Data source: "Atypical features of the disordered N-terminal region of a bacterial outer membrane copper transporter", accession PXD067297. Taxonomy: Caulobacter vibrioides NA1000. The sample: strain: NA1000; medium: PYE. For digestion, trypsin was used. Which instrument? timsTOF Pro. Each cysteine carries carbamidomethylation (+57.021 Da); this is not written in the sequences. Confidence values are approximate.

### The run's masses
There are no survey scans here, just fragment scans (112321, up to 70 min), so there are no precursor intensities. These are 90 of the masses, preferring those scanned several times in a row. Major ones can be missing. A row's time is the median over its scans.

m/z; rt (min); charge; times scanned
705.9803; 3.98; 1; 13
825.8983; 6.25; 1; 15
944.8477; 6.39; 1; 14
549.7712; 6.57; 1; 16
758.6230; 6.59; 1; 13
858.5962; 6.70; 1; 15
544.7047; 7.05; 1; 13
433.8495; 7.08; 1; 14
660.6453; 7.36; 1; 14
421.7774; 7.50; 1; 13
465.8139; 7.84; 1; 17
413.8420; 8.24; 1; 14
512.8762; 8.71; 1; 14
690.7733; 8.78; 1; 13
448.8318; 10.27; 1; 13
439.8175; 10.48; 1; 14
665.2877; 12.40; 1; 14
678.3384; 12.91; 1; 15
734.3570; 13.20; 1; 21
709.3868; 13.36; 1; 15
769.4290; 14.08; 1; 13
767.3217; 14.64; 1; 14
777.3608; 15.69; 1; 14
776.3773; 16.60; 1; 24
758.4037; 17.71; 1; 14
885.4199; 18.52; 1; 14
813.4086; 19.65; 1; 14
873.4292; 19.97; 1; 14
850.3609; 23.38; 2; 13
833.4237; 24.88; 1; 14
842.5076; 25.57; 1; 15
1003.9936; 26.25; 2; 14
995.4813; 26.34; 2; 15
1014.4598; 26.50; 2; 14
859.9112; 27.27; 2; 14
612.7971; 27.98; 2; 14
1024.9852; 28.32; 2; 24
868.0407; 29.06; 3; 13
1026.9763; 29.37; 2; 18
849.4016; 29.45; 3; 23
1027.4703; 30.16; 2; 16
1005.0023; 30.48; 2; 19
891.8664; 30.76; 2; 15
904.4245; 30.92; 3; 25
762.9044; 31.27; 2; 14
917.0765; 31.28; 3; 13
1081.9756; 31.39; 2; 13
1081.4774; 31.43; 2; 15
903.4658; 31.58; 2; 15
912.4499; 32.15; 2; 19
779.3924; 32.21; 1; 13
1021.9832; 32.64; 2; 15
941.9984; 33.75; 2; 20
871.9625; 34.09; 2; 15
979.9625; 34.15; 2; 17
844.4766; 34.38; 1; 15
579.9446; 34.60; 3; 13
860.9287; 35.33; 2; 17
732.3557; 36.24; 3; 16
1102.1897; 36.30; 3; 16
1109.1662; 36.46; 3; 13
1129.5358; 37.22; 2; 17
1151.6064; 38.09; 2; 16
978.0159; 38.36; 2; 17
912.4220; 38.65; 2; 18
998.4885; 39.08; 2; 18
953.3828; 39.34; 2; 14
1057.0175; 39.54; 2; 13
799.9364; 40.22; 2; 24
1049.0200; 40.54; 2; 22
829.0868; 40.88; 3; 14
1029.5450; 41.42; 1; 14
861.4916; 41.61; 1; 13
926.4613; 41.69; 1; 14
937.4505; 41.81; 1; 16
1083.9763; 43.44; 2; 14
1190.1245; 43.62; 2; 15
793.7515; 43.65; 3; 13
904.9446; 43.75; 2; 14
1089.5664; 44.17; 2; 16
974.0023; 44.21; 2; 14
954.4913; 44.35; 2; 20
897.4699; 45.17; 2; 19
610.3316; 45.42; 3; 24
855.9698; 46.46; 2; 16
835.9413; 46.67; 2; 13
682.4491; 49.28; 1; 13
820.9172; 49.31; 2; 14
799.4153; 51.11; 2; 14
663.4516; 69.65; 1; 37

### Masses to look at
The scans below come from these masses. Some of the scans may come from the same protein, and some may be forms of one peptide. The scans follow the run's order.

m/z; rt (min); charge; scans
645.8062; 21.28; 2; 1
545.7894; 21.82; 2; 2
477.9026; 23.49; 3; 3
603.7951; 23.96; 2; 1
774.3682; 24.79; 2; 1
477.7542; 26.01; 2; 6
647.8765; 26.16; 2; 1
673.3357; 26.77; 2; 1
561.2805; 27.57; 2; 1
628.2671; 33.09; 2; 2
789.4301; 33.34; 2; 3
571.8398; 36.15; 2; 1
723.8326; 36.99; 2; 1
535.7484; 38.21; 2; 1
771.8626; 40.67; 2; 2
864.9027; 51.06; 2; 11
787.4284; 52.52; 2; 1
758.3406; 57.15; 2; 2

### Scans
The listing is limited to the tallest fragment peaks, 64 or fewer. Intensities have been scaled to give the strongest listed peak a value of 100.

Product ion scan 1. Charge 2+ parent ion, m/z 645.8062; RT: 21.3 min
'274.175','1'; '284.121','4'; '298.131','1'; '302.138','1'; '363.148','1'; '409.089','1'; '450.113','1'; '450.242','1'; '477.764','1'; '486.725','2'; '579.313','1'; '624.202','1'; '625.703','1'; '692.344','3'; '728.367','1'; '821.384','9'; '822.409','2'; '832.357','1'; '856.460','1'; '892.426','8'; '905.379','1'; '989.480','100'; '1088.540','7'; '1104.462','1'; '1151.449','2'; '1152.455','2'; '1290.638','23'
What it could be: {"DSVPAENQAGFR": "99%"}
Protein: D-mannonate dehydratase CC0532 (CC_0532, Q9AAR4)
Assigned peaks:
ion	m/z
b3-H2O	284.12
b3	302.14
y4	450.24
y9-NH3++	486.73
y6	692.34
y7	821.38
y8	892.43
y9	989.48
y10	1088.54

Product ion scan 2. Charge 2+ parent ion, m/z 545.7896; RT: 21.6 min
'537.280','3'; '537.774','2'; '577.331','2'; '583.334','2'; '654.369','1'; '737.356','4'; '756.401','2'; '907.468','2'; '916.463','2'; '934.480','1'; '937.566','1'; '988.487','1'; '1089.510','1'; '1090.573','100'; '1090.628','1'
What it could be: {"RGGVVNAFDR": "90%"}
Protein: TonB-dependent outer membrane receptor ChvT (chvT, A0A0H3CCA6)
Assigned peaks:
ion	m/z
parent-NH3++	537.28
b6	583.33
b7	654.37
b9	916.46
y9	934.48
parent	1090.57

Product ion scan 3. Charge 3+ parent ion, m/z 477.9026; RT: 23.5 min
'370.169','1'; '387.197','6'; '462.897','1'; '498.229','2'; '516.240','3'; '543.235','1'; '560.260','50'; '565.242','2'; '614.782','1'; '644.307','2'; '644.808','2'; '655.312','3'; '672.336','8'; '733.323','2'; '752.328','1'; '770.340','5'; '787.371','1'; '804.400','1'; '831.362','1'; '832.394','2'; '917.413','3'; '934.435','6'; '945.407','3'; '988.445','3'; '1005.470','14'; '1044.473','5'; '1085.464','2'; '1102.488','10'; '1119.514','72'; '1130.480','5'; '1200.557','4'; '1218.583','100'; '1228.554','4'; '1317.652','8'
What it could be: {"GGVVNAFDREPDR": "99%"}
Protein: TonB-dependent outer membrane receptor ChvT (chvT, A0A0H3CCA6)
Assigned peaks:
ion	m/z
y3-NH3	370.17
y3	387.20
y4-H2O	498.23
y4	516.24
y9++	560.26
y5-NH3	655.31
y5	672.34
y6-NH3	770.34
y6	787.37
y7-NH3	917.41
y7	934.44
y8-NH3	988.45
y8	1005.47
y9-NH3	1102.49
y9	1119.51
y10	1218.58
y11	1317.65

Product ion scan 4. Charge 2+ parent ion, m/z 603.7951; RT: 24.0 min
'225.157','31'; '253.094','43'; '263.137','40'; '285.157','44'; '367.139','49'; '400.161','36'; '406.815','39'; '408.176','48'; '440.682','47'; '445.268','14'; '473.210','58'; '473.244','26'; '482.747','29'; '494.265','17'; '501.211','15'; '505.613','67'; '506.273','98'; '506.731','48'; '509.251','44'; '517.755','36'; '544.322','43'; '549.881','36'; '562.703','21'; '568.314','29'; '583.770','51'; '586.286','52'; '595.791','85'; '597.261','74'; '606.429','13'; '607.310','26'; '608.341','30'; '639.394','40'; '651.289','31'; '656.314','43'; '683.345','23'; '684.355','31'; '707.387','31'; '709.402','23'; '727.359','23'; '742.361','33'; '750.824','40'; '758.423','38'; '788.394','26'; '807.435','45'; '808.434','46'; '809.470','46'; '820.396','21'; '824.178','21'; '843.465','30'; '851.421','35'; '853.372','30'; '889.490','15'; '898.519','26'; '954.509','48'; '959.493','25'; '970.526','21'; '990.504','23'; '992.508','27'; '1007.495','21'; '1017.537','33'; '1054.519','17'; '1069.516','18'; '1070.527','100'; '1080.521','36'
What it could be: {"HDFTVTYAPR": "85%"}
Protein: TonB-dependent outer membrane receptor ChvT (chvT, A0A0H3CCA6)
Assigned peaks:
ion	m/z
b2	253.09
b3	400.16
b4	501.21
y4	506.27
y5	607.31
y7	807.44
y7 13C	808.43
y8	954.51
y9	1069.52

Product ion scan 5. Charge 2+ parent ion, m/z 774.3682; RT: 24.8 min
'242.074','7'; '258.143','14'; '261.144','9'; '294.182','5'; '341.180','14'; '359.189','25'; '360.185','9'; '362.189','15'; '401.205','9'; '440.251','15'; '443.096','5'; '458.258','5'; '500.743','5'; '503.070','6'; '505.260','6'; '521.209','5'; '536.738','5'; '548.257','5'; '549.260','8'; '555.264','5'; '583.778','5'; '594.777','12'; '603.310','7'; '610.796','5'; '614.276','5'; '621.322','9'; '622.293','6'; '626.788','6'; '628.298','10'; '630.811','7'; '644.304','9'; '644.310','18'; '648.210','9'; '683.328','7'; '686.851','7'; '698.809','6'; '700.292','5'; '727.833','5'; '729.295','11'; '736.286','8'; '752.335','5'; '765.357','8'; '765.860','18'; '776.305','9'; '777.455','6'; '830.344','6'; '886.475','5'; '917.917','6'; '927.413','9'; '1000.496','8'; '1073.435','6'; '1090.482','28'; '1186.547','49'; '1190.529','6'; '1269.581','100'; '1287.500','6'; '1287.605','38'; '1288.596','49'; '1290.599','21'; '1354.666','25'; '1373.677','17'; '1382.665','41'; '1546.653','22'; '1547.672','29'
What it could be: {"TGVTVYGHANGETIE": "99%"}
Protein: D-mannonate dehydratase CC0532 (CC_0532, Q9AAR4)
Assigned peaks:
ion	m/z
b3	258.14
y2	261.14
b4-H2O	341.18
b4	359.19
y3	362.19
internal GETI	401.21
b5-H2O	440.25
b5	458.26
b10++	500.74
y10-H2O++	536.74
y5	548.26
b6-H2O	603.31
b6	621.32
b13++	644.30
parent-H2O++	765.36
parent-NH3++	765.86
y9	927.41
b10	1000.50
y10-NH3	1073.44
y10	1090.48
b12	1186.55
b13-H2O	1269.58
b13	1287.61
y12	1290.60
b14-H2O	1382.67

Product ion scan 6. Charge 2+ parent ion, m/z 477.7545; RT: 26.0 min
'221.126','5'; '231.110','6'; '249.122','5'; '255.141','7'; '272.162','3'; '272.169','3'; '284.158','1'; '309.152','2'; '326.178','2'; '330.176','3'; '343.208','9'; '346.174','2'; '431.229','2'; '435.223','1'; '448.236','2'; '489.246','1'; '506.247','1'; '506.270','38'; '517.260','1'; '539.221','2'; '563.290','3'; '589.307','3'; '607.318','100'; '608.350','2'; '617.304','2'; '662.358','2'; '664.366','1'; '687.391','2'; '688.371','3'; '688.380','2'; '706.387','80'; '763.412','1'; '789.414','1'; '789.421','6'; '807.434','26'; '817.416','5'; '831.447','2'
Against scan 4, the neutral mass is about 252.08 Da lighter. The peaks in common include that scan's y4, y5 and y7. Shifted by that mass: scan 4's b4 to 249.12 (b2 here).
What it could be: {"FTVTYAPR": "99%"}
Protein: TonB-dependent outer membrane receptor ChvT (chvT, A0A0H3CCA6)
Assigned peaks:
ion	m/z
a2	221.13
b2-H2O	231.11
b2	249.12
y2-NH3	255.14
y2	272.17
y3-NH3	326.18
b3-H2O	330.18
y3	343.21
b4-H2O	431.23
internal VTYA	435.22
y4-NH3	489.25
y4	506.27
y5-H2O	589.31
y5	607.32
y6-H2O	688.38
y6	706.39
y7-H2O	789.42
y7	807.43

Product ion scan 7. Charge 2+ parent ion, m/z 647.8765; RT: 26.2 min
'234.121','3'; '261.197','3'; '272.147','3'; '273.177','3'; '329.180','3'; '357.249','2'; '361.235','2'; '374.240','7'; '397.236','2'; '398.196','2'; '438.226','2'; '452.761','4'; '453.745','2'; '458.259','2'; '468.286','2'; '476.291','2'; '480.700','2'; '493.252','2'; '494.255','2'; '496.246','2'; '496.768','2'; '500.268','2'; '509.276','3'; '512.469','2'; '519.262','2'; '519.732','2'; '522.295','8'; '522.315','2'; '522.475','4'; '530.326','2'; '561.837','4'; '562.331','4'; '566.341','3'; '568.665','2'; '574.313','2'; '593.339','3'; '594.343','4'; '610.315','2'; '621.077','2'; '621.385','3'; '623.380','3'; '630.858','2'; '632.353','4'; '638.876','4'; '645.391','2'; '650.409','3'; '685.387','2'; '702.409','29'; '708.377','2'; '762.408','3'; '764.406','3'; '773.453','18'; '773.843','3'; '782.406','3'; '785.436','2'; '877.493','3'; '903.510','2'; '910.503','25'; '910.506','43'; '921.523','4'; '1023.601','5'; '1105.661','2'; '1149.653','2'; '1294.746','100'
What it could be: {"ATVLHAGGITNLK": "99%"}
Protein: D-mannonate dehydratase CC0532 (CC_0532, Q9AAR4)
Assigned peaks:
ion	m/z
internal ITN	329.18
y3	374.24
y4-NH3	458.26
b11-H2O++	509.28
b5	522.30
y11++	561.84
b6	593.34
b7-H2O	632.35
parent-H2O++	638.88
y6	645.39
y7-NH3	685.39
y7	702.41
y8	773.45
b10-H2O	903.51
y9	910.51
b10	921.52
y10	1023.60
parent	1294.75

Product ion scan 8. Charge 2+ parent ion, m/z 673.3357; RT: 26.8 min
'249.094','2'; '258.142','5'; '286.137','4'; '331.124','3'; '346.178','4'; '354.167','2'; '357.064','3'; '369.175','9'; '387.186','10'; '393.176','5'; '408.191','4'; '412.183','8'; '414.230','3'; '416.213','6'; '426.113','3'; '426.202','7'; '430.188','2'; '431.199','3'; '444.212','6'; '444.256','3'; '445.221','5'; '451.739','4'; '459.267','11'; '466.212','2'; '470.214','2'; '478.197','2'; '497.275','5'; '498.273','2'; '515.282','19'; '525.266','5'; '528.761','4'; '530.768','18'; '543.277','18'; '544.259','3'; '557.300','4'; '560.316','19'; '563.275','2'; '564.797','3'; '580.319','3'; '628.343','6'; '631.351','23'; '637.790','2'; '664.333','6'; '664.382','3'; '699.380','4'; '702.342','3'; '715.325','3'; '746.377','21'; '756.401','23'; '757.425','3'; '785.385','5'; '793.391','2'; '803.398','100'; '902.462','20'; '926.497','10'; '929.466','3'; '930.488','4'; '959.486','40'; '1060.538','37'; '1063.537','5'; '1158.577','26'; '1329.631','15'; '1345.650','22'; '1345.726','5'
What it could be: {"DGITGVGDATLNGR": "99%"}
Protein: D-mannonate dehydratase CC0532 (CC_0532, Q9AAR4)
Assigned peaks:
ion	m/z
a3	258.14
b3	286.14
y3	346.18
b4-H2O	369.18
b4	387.19
a5	416.21
b5-H2O	426.20
b5	444.21
y9++	451.74
y4	459.27
a6	515.28
b6-H2O	525.27
y11++	530.77
b6	543.28
y5	560.32
y6	631.35
parent-H2O++	664.33
b8	715.33
y7	746.38
y8-H2O	785.39
y8	803.40
y9	902.46
y10	959.49
y11	1060.54

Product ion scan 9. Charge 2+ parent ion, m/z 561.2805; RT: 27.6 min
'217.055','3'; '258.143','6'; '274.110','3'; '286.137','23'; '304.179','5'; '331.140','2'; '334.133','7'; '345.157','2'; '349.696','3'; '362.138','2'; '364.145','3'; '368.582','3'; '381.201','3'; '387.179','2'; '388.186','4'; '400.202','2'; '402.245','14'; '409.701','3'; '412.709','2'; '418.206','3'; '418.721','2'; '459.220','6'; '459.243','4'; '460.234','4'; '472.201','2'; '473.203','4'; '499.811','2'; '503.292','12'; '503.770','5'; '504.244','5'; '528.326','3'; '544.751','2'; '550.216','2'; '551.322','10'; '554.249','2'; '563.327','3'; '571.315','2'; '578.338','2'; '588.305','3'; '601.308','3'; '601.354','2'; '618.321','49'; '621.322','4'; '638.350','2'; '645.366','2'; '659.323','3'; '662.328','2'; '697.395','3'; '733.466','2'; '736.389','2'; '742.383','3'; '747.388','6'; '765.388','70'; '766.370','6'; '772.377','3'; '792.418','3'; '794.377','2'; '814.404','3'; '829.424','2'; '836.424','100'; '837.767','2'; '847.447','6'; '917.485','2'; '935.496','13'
What it could be: {"DAVAFDTVAGR": "99%"}
Protein: Diaminopimelate epimerase (dapF, B8GVW2)
Assigned peaks:
ion	m/z
a3	258.14
b3	286.14
y4	402.25
y8++	418.72
y9-H2O++	459.24
y5	503.29
y10++	503.77
b5	504.24
y6	618.32
y7	765.39
y8	836.42
y9-H2O	917.49
y9	935.50

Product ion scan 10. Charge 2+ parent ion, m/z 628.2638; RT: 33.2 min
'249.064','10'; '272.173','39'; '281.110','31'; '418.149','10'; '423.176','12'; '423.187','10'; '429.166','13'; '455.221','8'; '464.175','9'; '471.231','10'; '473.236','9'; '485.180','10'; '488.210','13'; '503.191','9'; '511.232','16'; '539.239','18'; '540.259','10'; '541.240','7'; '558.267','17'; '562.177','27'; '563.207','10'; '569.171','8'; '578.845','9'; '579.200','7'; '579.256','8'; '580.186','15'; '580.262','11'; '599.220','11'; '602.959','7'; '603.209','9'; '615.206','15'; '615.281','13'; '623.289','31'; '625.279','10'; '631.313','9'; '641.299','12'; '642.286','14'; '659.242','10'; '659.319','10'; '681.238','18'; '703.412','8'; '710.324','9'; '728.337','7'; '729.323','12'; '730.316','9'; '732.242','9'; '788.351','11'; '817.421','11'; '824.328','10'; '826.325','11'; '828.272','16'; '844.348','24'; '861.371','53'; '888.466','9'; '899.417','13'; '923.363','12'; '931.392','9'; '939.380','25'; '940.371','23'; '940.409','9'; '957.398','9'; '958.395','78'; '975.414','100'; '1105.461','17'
What it could be: {"WLGNSTSDNFD": "99%"}
Protein: TonB-dependent outer membrane receptor ChvT (chvT, A0A0H3CCA6)
Assigned peaks:
ion	m/z
a2	272.17
y2	281.11
internal SDNF	464.18
b4	471.23
b5-H2O	540.26
b5-NH3	541.24
b5	558.27
y5-H2O	579.20
y5-NH3	580.19
b6-H2O	641.30
b6-NH3	642.29
b6	659.32
y6-NH3	681.24
b7-H2O	728.34
b7-NH3	729.32
b8-NH3	844.35
b8	861.37
b9-H2O	957.40
b9-NH3	958.40
b9	975.41
b10-NH3	1105.46

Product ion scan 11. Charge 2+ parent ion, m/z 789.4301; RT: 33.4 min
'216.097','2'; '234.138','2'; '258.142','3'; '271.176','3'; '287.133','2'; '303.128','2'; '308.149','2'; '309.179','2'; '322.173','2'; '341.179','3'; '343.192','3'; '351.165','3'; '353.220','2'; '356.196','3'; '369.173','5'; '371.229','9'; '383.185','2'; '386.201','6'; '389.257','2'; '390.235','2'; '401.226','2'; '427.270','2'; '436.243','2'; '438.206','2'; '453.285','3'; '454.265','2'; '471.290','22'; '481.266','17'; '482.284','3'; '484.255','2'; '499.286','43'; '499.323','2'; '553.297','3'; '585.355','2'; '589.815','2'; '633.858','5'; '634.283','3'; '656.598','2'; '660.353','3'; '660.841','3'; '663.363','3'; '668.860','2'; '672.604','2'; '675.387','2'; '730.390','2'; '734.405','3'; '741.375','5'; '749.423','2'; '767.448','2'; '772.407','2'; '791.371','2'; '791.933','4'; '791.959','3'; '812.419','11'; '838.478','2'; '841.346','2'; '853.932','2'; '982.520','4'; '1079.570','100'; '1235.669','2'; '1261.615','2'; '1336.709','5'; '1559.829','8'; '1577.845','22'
What it could be: {"LQTGVPGLASTYGVSK": "99%"}
Protein: D-mannonate dehydratase CC0532 (CC_0532, Q9AAR4)
Assigned peaks:
ion	m/z
internal TGV	258.14
internal QTG	287.13
b3	343.19
b4-NH3	383.19
internal QTGV	386.20
y4	390.24
a5	471.29
b5	499.29
y5	553.30
y12++	589.82
y14-NH3++	660.35
y14++	668.86
y7	741.38
b8-NH3	749.42
y8	812.42
y10	982.52
y11	1079.57
y13	1235.67
y14	1336.71
parent	1577.85

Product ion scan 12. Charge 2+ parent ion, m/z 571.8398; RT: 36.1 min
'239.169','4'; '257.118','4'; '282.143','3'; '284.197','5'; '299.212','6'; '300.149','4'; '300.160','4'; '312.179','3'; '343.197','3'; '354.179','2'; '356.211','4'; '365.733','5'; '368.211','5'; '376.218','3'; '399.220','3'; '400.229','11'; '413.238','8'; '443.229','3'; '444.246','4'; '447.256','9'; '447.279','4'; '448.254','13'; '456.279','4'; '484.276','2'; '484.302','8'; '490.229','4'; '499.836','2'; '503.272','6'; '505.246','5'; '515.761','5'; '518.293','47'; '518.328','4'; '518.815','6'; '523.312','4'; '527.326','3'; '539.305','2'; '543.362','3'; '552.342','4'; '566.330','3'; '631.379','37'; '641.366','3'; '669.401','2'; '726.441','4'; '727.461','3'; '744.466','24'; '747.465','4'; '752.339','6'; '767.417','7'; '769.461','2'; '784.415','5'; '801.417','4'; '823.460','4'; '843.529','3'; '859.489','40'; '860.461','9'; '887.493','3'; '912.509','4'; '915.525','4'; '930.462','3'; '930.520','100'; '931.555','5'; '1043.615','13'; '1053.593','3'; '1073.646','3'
What it could be: {"VLADLIAATQK": "99%"}
Protein: Adenosine 5'-monophosphoramidase (CCNA_02555, A0A0H3CAT7)
Assigned peaks:
ion	m/z
b3	284.20
y3	376.22
b4	399.22
internal LADL	413.24
y4	447.26
y5	518.29
y6	631.38
y7-H2O	726.44
y7	744.47
y8	859.49
y9-H2O	912.51
y9	930.52
y10	1043.62

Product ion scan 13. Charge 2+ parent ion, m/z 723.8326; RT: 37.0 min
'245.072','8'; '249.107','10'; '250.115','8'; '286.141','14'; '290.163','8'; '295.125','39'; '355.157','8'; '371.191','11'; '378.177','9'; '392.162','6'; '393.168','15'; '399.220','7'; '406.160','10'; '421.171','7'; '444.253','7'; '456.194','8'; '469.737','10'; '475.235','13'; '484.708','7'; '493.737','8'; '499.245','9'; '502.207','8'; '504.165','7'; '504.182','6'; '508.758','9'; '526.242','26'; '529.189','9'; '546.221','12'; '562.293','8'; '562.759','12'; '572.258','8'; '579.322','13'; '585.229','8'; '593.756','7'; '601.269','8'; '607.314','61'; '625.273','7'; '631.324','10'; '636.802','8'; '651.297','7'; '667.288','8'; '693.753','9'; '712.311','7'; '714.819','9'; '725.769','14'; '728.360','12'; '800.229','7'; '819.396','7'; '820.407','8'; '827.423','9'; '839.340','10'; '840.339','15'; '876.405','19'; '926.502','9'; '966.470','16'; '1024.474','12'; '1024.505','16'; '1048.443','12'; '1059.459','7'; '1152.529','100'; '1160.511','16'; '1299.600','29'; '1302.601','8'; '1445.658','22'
What it could be: {"GEVIAHPDGFEFE": "99%"}
Protein: Magnesium and cobalt efflux protein CorC (corC, A0A0H3C4D4)
Assigned peaks:
ion	m/z
b3	286.14
y2	295.13
b4	399.22
y3-H2O	406.16
internal PDGFE	546.22
y10-H2O++	572.26
a6	579.32
b6	607.31
parent-H2O++	714.82
b8	819.40
y7	840.34
b9	876.41
y9	1048.44
b11	1152.53
b12	1299.60

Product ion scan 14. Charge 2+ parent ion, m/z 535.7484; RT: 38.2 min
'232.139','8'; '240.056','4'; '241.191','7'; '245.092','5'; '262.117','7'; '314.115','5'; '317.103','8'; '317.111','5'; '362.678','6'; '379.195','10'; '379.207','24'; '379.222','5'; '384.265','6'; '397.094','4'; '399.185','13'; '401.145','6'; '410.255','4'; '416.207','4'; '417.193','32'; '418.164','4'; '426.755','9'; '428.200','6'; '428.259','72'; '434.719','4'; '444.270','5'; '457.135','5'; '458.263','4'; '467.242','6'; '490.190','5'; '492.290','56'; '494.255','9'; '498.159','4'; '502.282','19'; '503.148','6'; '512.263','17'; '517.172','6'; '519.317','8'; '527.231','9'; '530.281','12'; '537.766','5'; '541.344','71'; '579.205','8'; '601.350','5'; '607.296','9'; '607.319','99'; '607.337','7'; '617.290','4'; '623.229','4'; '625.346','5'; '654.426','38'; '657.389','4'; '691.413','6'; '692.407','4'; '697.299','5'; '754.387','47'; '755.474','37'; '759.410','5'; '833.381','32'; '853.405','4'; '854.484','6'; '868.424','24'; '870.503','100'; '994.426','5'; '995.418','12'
What it could be: {"SDNFDLFGR": "99%"}
Protein: TonB-dependent outer membrane receptor ChvT (chvT, A0A0H3CCA6)
Assigned peaks:
ion	m/z
y2	232.14
b3	317.11
y3	379.21
y7++	434.72
y4	492.29
parent-NH3++	527.23
b5	579.21
y5	607.32
y6	754.39
y7	868.42

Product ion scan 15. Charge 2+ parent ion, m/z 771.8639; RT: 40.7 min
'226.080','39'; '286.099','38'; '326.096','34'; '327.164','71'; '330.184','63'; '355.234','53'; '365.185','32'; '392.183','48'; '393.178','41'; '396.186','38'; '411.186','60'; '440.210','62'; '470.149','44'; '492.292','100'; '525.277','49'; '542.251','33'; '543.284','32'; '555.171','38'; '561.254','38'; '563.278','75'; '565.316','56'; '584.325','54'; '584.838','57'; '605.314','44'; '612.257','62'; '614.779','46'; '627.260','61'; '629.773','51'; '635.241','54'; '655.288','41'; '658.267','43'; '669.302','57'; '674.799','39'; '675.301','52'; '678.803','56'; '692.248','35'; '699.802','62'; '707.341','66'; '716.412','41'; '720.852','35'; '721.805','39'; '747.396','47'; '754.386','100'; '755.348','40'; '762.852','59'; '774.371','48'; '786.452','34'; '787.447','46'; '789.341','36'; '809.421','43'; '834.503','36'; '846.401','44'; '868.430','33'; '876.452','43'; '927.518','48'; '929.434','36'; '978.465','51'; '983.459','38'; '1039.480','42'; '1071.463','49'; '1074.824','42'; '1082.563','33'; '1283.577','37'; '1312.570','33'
Relative to scan 14, this peptide measures about 472.23 Da heavier. Recurring here: that scan's y4, y6 and y7. Moved by the same mass: scan 14's b3 to 789.34 (b8 here).
What it could be: {"LGNSTSDNFDLFGR": "65%"}
Protein: TonB-dependent outer membrane receptor ChvT (chvT, A0A0H3CCA6), if the peptide is right
Assigned peaks:
ion	m/z
y4	492.29
b6-H2O	542.25
b7-NH3	658.27
b7	675.30
y6	754.39
parent-H2O++	762.85
b8	789.34
y7	868.43
y8	983.46

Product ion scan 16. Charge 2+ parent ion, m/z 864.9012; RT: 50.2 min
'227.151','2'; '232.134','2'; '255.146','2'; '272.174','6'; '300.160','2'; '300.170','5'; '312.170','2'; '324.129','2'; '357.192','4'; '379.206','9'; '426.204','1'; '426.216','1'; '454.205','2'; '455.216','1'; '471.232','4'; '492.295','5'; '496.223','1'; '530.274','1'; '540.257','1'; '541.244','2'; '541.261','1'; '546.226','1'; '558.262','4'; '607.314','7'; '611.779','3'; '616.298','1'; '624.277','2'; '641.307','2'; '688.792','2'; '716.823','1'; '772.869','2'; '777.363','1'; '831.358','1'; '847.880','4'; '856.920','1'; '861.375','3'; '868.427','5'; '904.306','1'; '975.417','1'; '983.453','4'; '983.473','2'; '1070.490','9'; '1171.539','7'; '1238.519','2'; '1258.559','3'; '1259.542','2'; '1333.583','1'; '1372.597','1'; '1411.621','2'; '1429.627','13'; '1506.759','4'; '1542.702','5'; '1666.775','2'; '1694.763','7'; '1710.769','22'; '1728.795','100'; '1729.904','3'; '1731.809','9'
Compared with scan 10, the neutral mass is about 473.27 Da heavier. The peaks in common include scan 10's b4, b5, b8 and b9.
What it could be: {"WLGNSTSDNFDLFGR": "99%"}
Protein: TonB-dependent outer membrane receptor ChvT (chvT, A0A0H3CCA6)
Assigned peaks:
ion	m/z
a2	272.17
b2	300.17
b3	357.19
y3	379.21
y7-NH3++	426.20
b4-NH3	454.21
b4	471.23
y4	492.30
a5	530.27
b5-H2O	540.26
b5-NH3	541.24
b5	558.26
y5	607.31
b6-H2O	641.31
b8	861.38
y7	868.43
b9	975.42
y8	983.45
y9	1070.49
y10	1171.54
y11	1258.56
b12-NH3	1333.58
y12	1372.60
y13-H2O	1411.62
y13	1429.63
y14	1542.70
parent	1728.80

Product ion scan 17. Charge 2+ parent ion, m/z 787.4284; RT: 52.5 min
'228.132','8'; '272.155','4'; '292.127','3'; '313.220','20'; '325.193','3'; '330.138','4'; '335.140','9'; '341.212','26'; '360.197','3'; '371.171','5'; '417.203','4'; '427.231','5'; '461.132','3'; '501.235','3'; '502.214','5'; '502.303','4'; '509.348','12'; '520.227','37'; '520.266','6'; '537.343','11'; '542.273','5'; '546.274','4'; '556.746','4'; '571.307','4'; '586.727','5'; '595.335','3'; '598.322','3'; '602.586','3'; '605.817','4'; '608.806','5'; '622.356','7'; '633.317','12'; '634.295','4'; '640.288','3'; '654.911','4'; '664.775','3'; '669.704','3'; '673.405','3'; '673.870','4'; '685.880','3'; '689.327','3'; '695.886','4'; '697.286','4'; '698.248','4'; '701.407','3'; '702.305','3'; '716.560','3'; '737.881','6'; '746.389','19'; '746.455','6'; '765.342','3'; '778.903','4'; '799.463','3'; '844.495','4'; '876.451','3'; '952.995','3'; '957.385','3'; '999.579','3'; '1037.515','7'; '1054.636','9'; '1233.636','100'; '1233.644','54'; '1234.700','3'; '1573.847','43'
What it could be: {"VAGLPVYQLLGGACR": "99%"}
Protein: D-mannonate dehydratase CC0532 (CC_0532, Q9AAR4)
Assigned peaks:
ion	m/z
b3	228.13
a4	313.22
b4	341.21
y5	520.23
b6	537.34
y11-NH3++	608.81
y6	633.32
y12++	673.87
y14++	737.88
y7	746.39
parent-NH3++	778.90
y9	1037.52
b10	1054.64
y11	1233.64
parent	1573.85

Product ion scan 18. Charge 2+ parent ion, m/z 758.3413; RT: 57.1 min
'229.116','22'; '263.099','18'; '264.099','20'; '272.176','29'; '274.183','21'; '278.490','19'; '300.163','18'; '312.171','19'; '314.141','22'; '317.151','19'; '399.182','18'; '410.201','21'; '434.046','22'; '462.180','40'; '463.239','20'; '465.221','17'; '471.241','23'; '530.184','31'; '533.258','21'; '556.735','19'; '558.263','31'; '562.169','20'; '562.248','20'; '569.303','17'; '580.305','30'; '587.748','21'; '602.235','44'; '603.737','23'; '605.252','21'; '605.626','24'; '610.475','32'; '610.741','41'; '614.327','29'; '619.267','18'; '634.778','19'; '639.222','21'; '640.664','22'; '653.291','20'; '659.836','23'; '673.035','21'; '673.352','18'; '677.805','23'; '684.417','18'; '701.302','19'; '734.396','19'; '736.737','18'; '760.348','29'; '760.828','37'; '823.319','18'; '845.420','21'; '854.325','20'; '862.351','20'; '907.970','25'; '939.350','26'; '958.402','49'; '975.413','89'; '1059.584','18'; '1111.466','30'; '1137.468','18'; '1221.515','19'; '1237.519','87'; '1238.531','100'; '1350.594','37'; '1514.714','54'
Compared with scan 16, this peptide measures about 213.12 Da lighter. Shared peaks include that scan's b4, b5 and b9. Shifted by that mass: that scan's y10 to 958.40 (y8 here).
What it could be: {"WLGNSTSDNFDLF": "50%"}
Protein: TonB-dependent outer membrane receptor ChvT (chvT, A0A0H3CCA6), if the peptide is right
Assigned peaks:
ion	m/z
a2	272.18
b4	471.24
b5	558.26
y8	958.40
b9	975.41
b11	1237.52
b11 13C	1238.53
b12	1350.59

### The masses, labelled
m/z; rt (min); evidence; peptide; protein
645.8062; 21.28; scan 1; DSVPAENQAGFR; CC_0532
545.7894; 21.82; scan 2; RGGVVNAFDR; chvT
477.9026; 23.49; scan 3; GGVVNAFDREPDR; chvT
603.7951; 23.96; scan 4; HDFTVTYAPR; chvT
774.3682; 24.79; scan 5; TGVTVYGHANGETIE; CC_0532
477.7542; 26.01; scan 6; FTVTYAPR; chvT
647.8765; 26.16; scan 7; ATVLHAGGITNLK; CC_0532
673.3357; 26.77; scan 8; DGITGVGDATLNGR; CC_0532
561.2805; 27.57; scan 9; DAVAFDTVAGR; dapF
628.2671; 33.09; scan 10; WLGNSTSDNFD; chvT
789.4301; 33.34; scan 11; LQTGVPGLASTYGVSK; CC_0532
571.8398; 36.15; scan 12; VLADLIAATQK; Adenosine 5'-monophosphoramidase (A0A0H3CAT7)
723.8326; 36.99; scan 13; GEVIAHPDGFEFE; corC
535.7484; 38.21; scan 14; SDNFDLFGR; chvT
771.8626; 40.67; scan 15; LGNSTSDNFDLFGR (uncertain); chvT, if the peptide is right
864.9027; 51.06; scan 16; WLGNSTSDNFDLFGR; chvT
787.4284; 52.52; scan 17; VAGLPVYQLLGGACR; CC_0532
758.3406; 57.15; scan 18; WLGNSTSDNFDLF (uncertain); chvT, if the peptide is right

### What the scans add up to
- Scans 1, 5, 7, 8, 11 and 17: 6 peptides of D-mannonate dehydratase CC0532 (CC_0532, Q9AAR4). These scans cover residues 27-40, 101-130, 149-164, 238-249 and 285-297 of its 403 residues.
- Scans 2, 3, 4, 6, 10, 14 and 16: 7 peptides of TonB-dependent outer membrane receptor ChvT (chvT, A0A0H3CCA6). These scans cover residues 1040-1049 and 1055-1083 of its 1093 residues. Scans 15 and 18 may belong here too.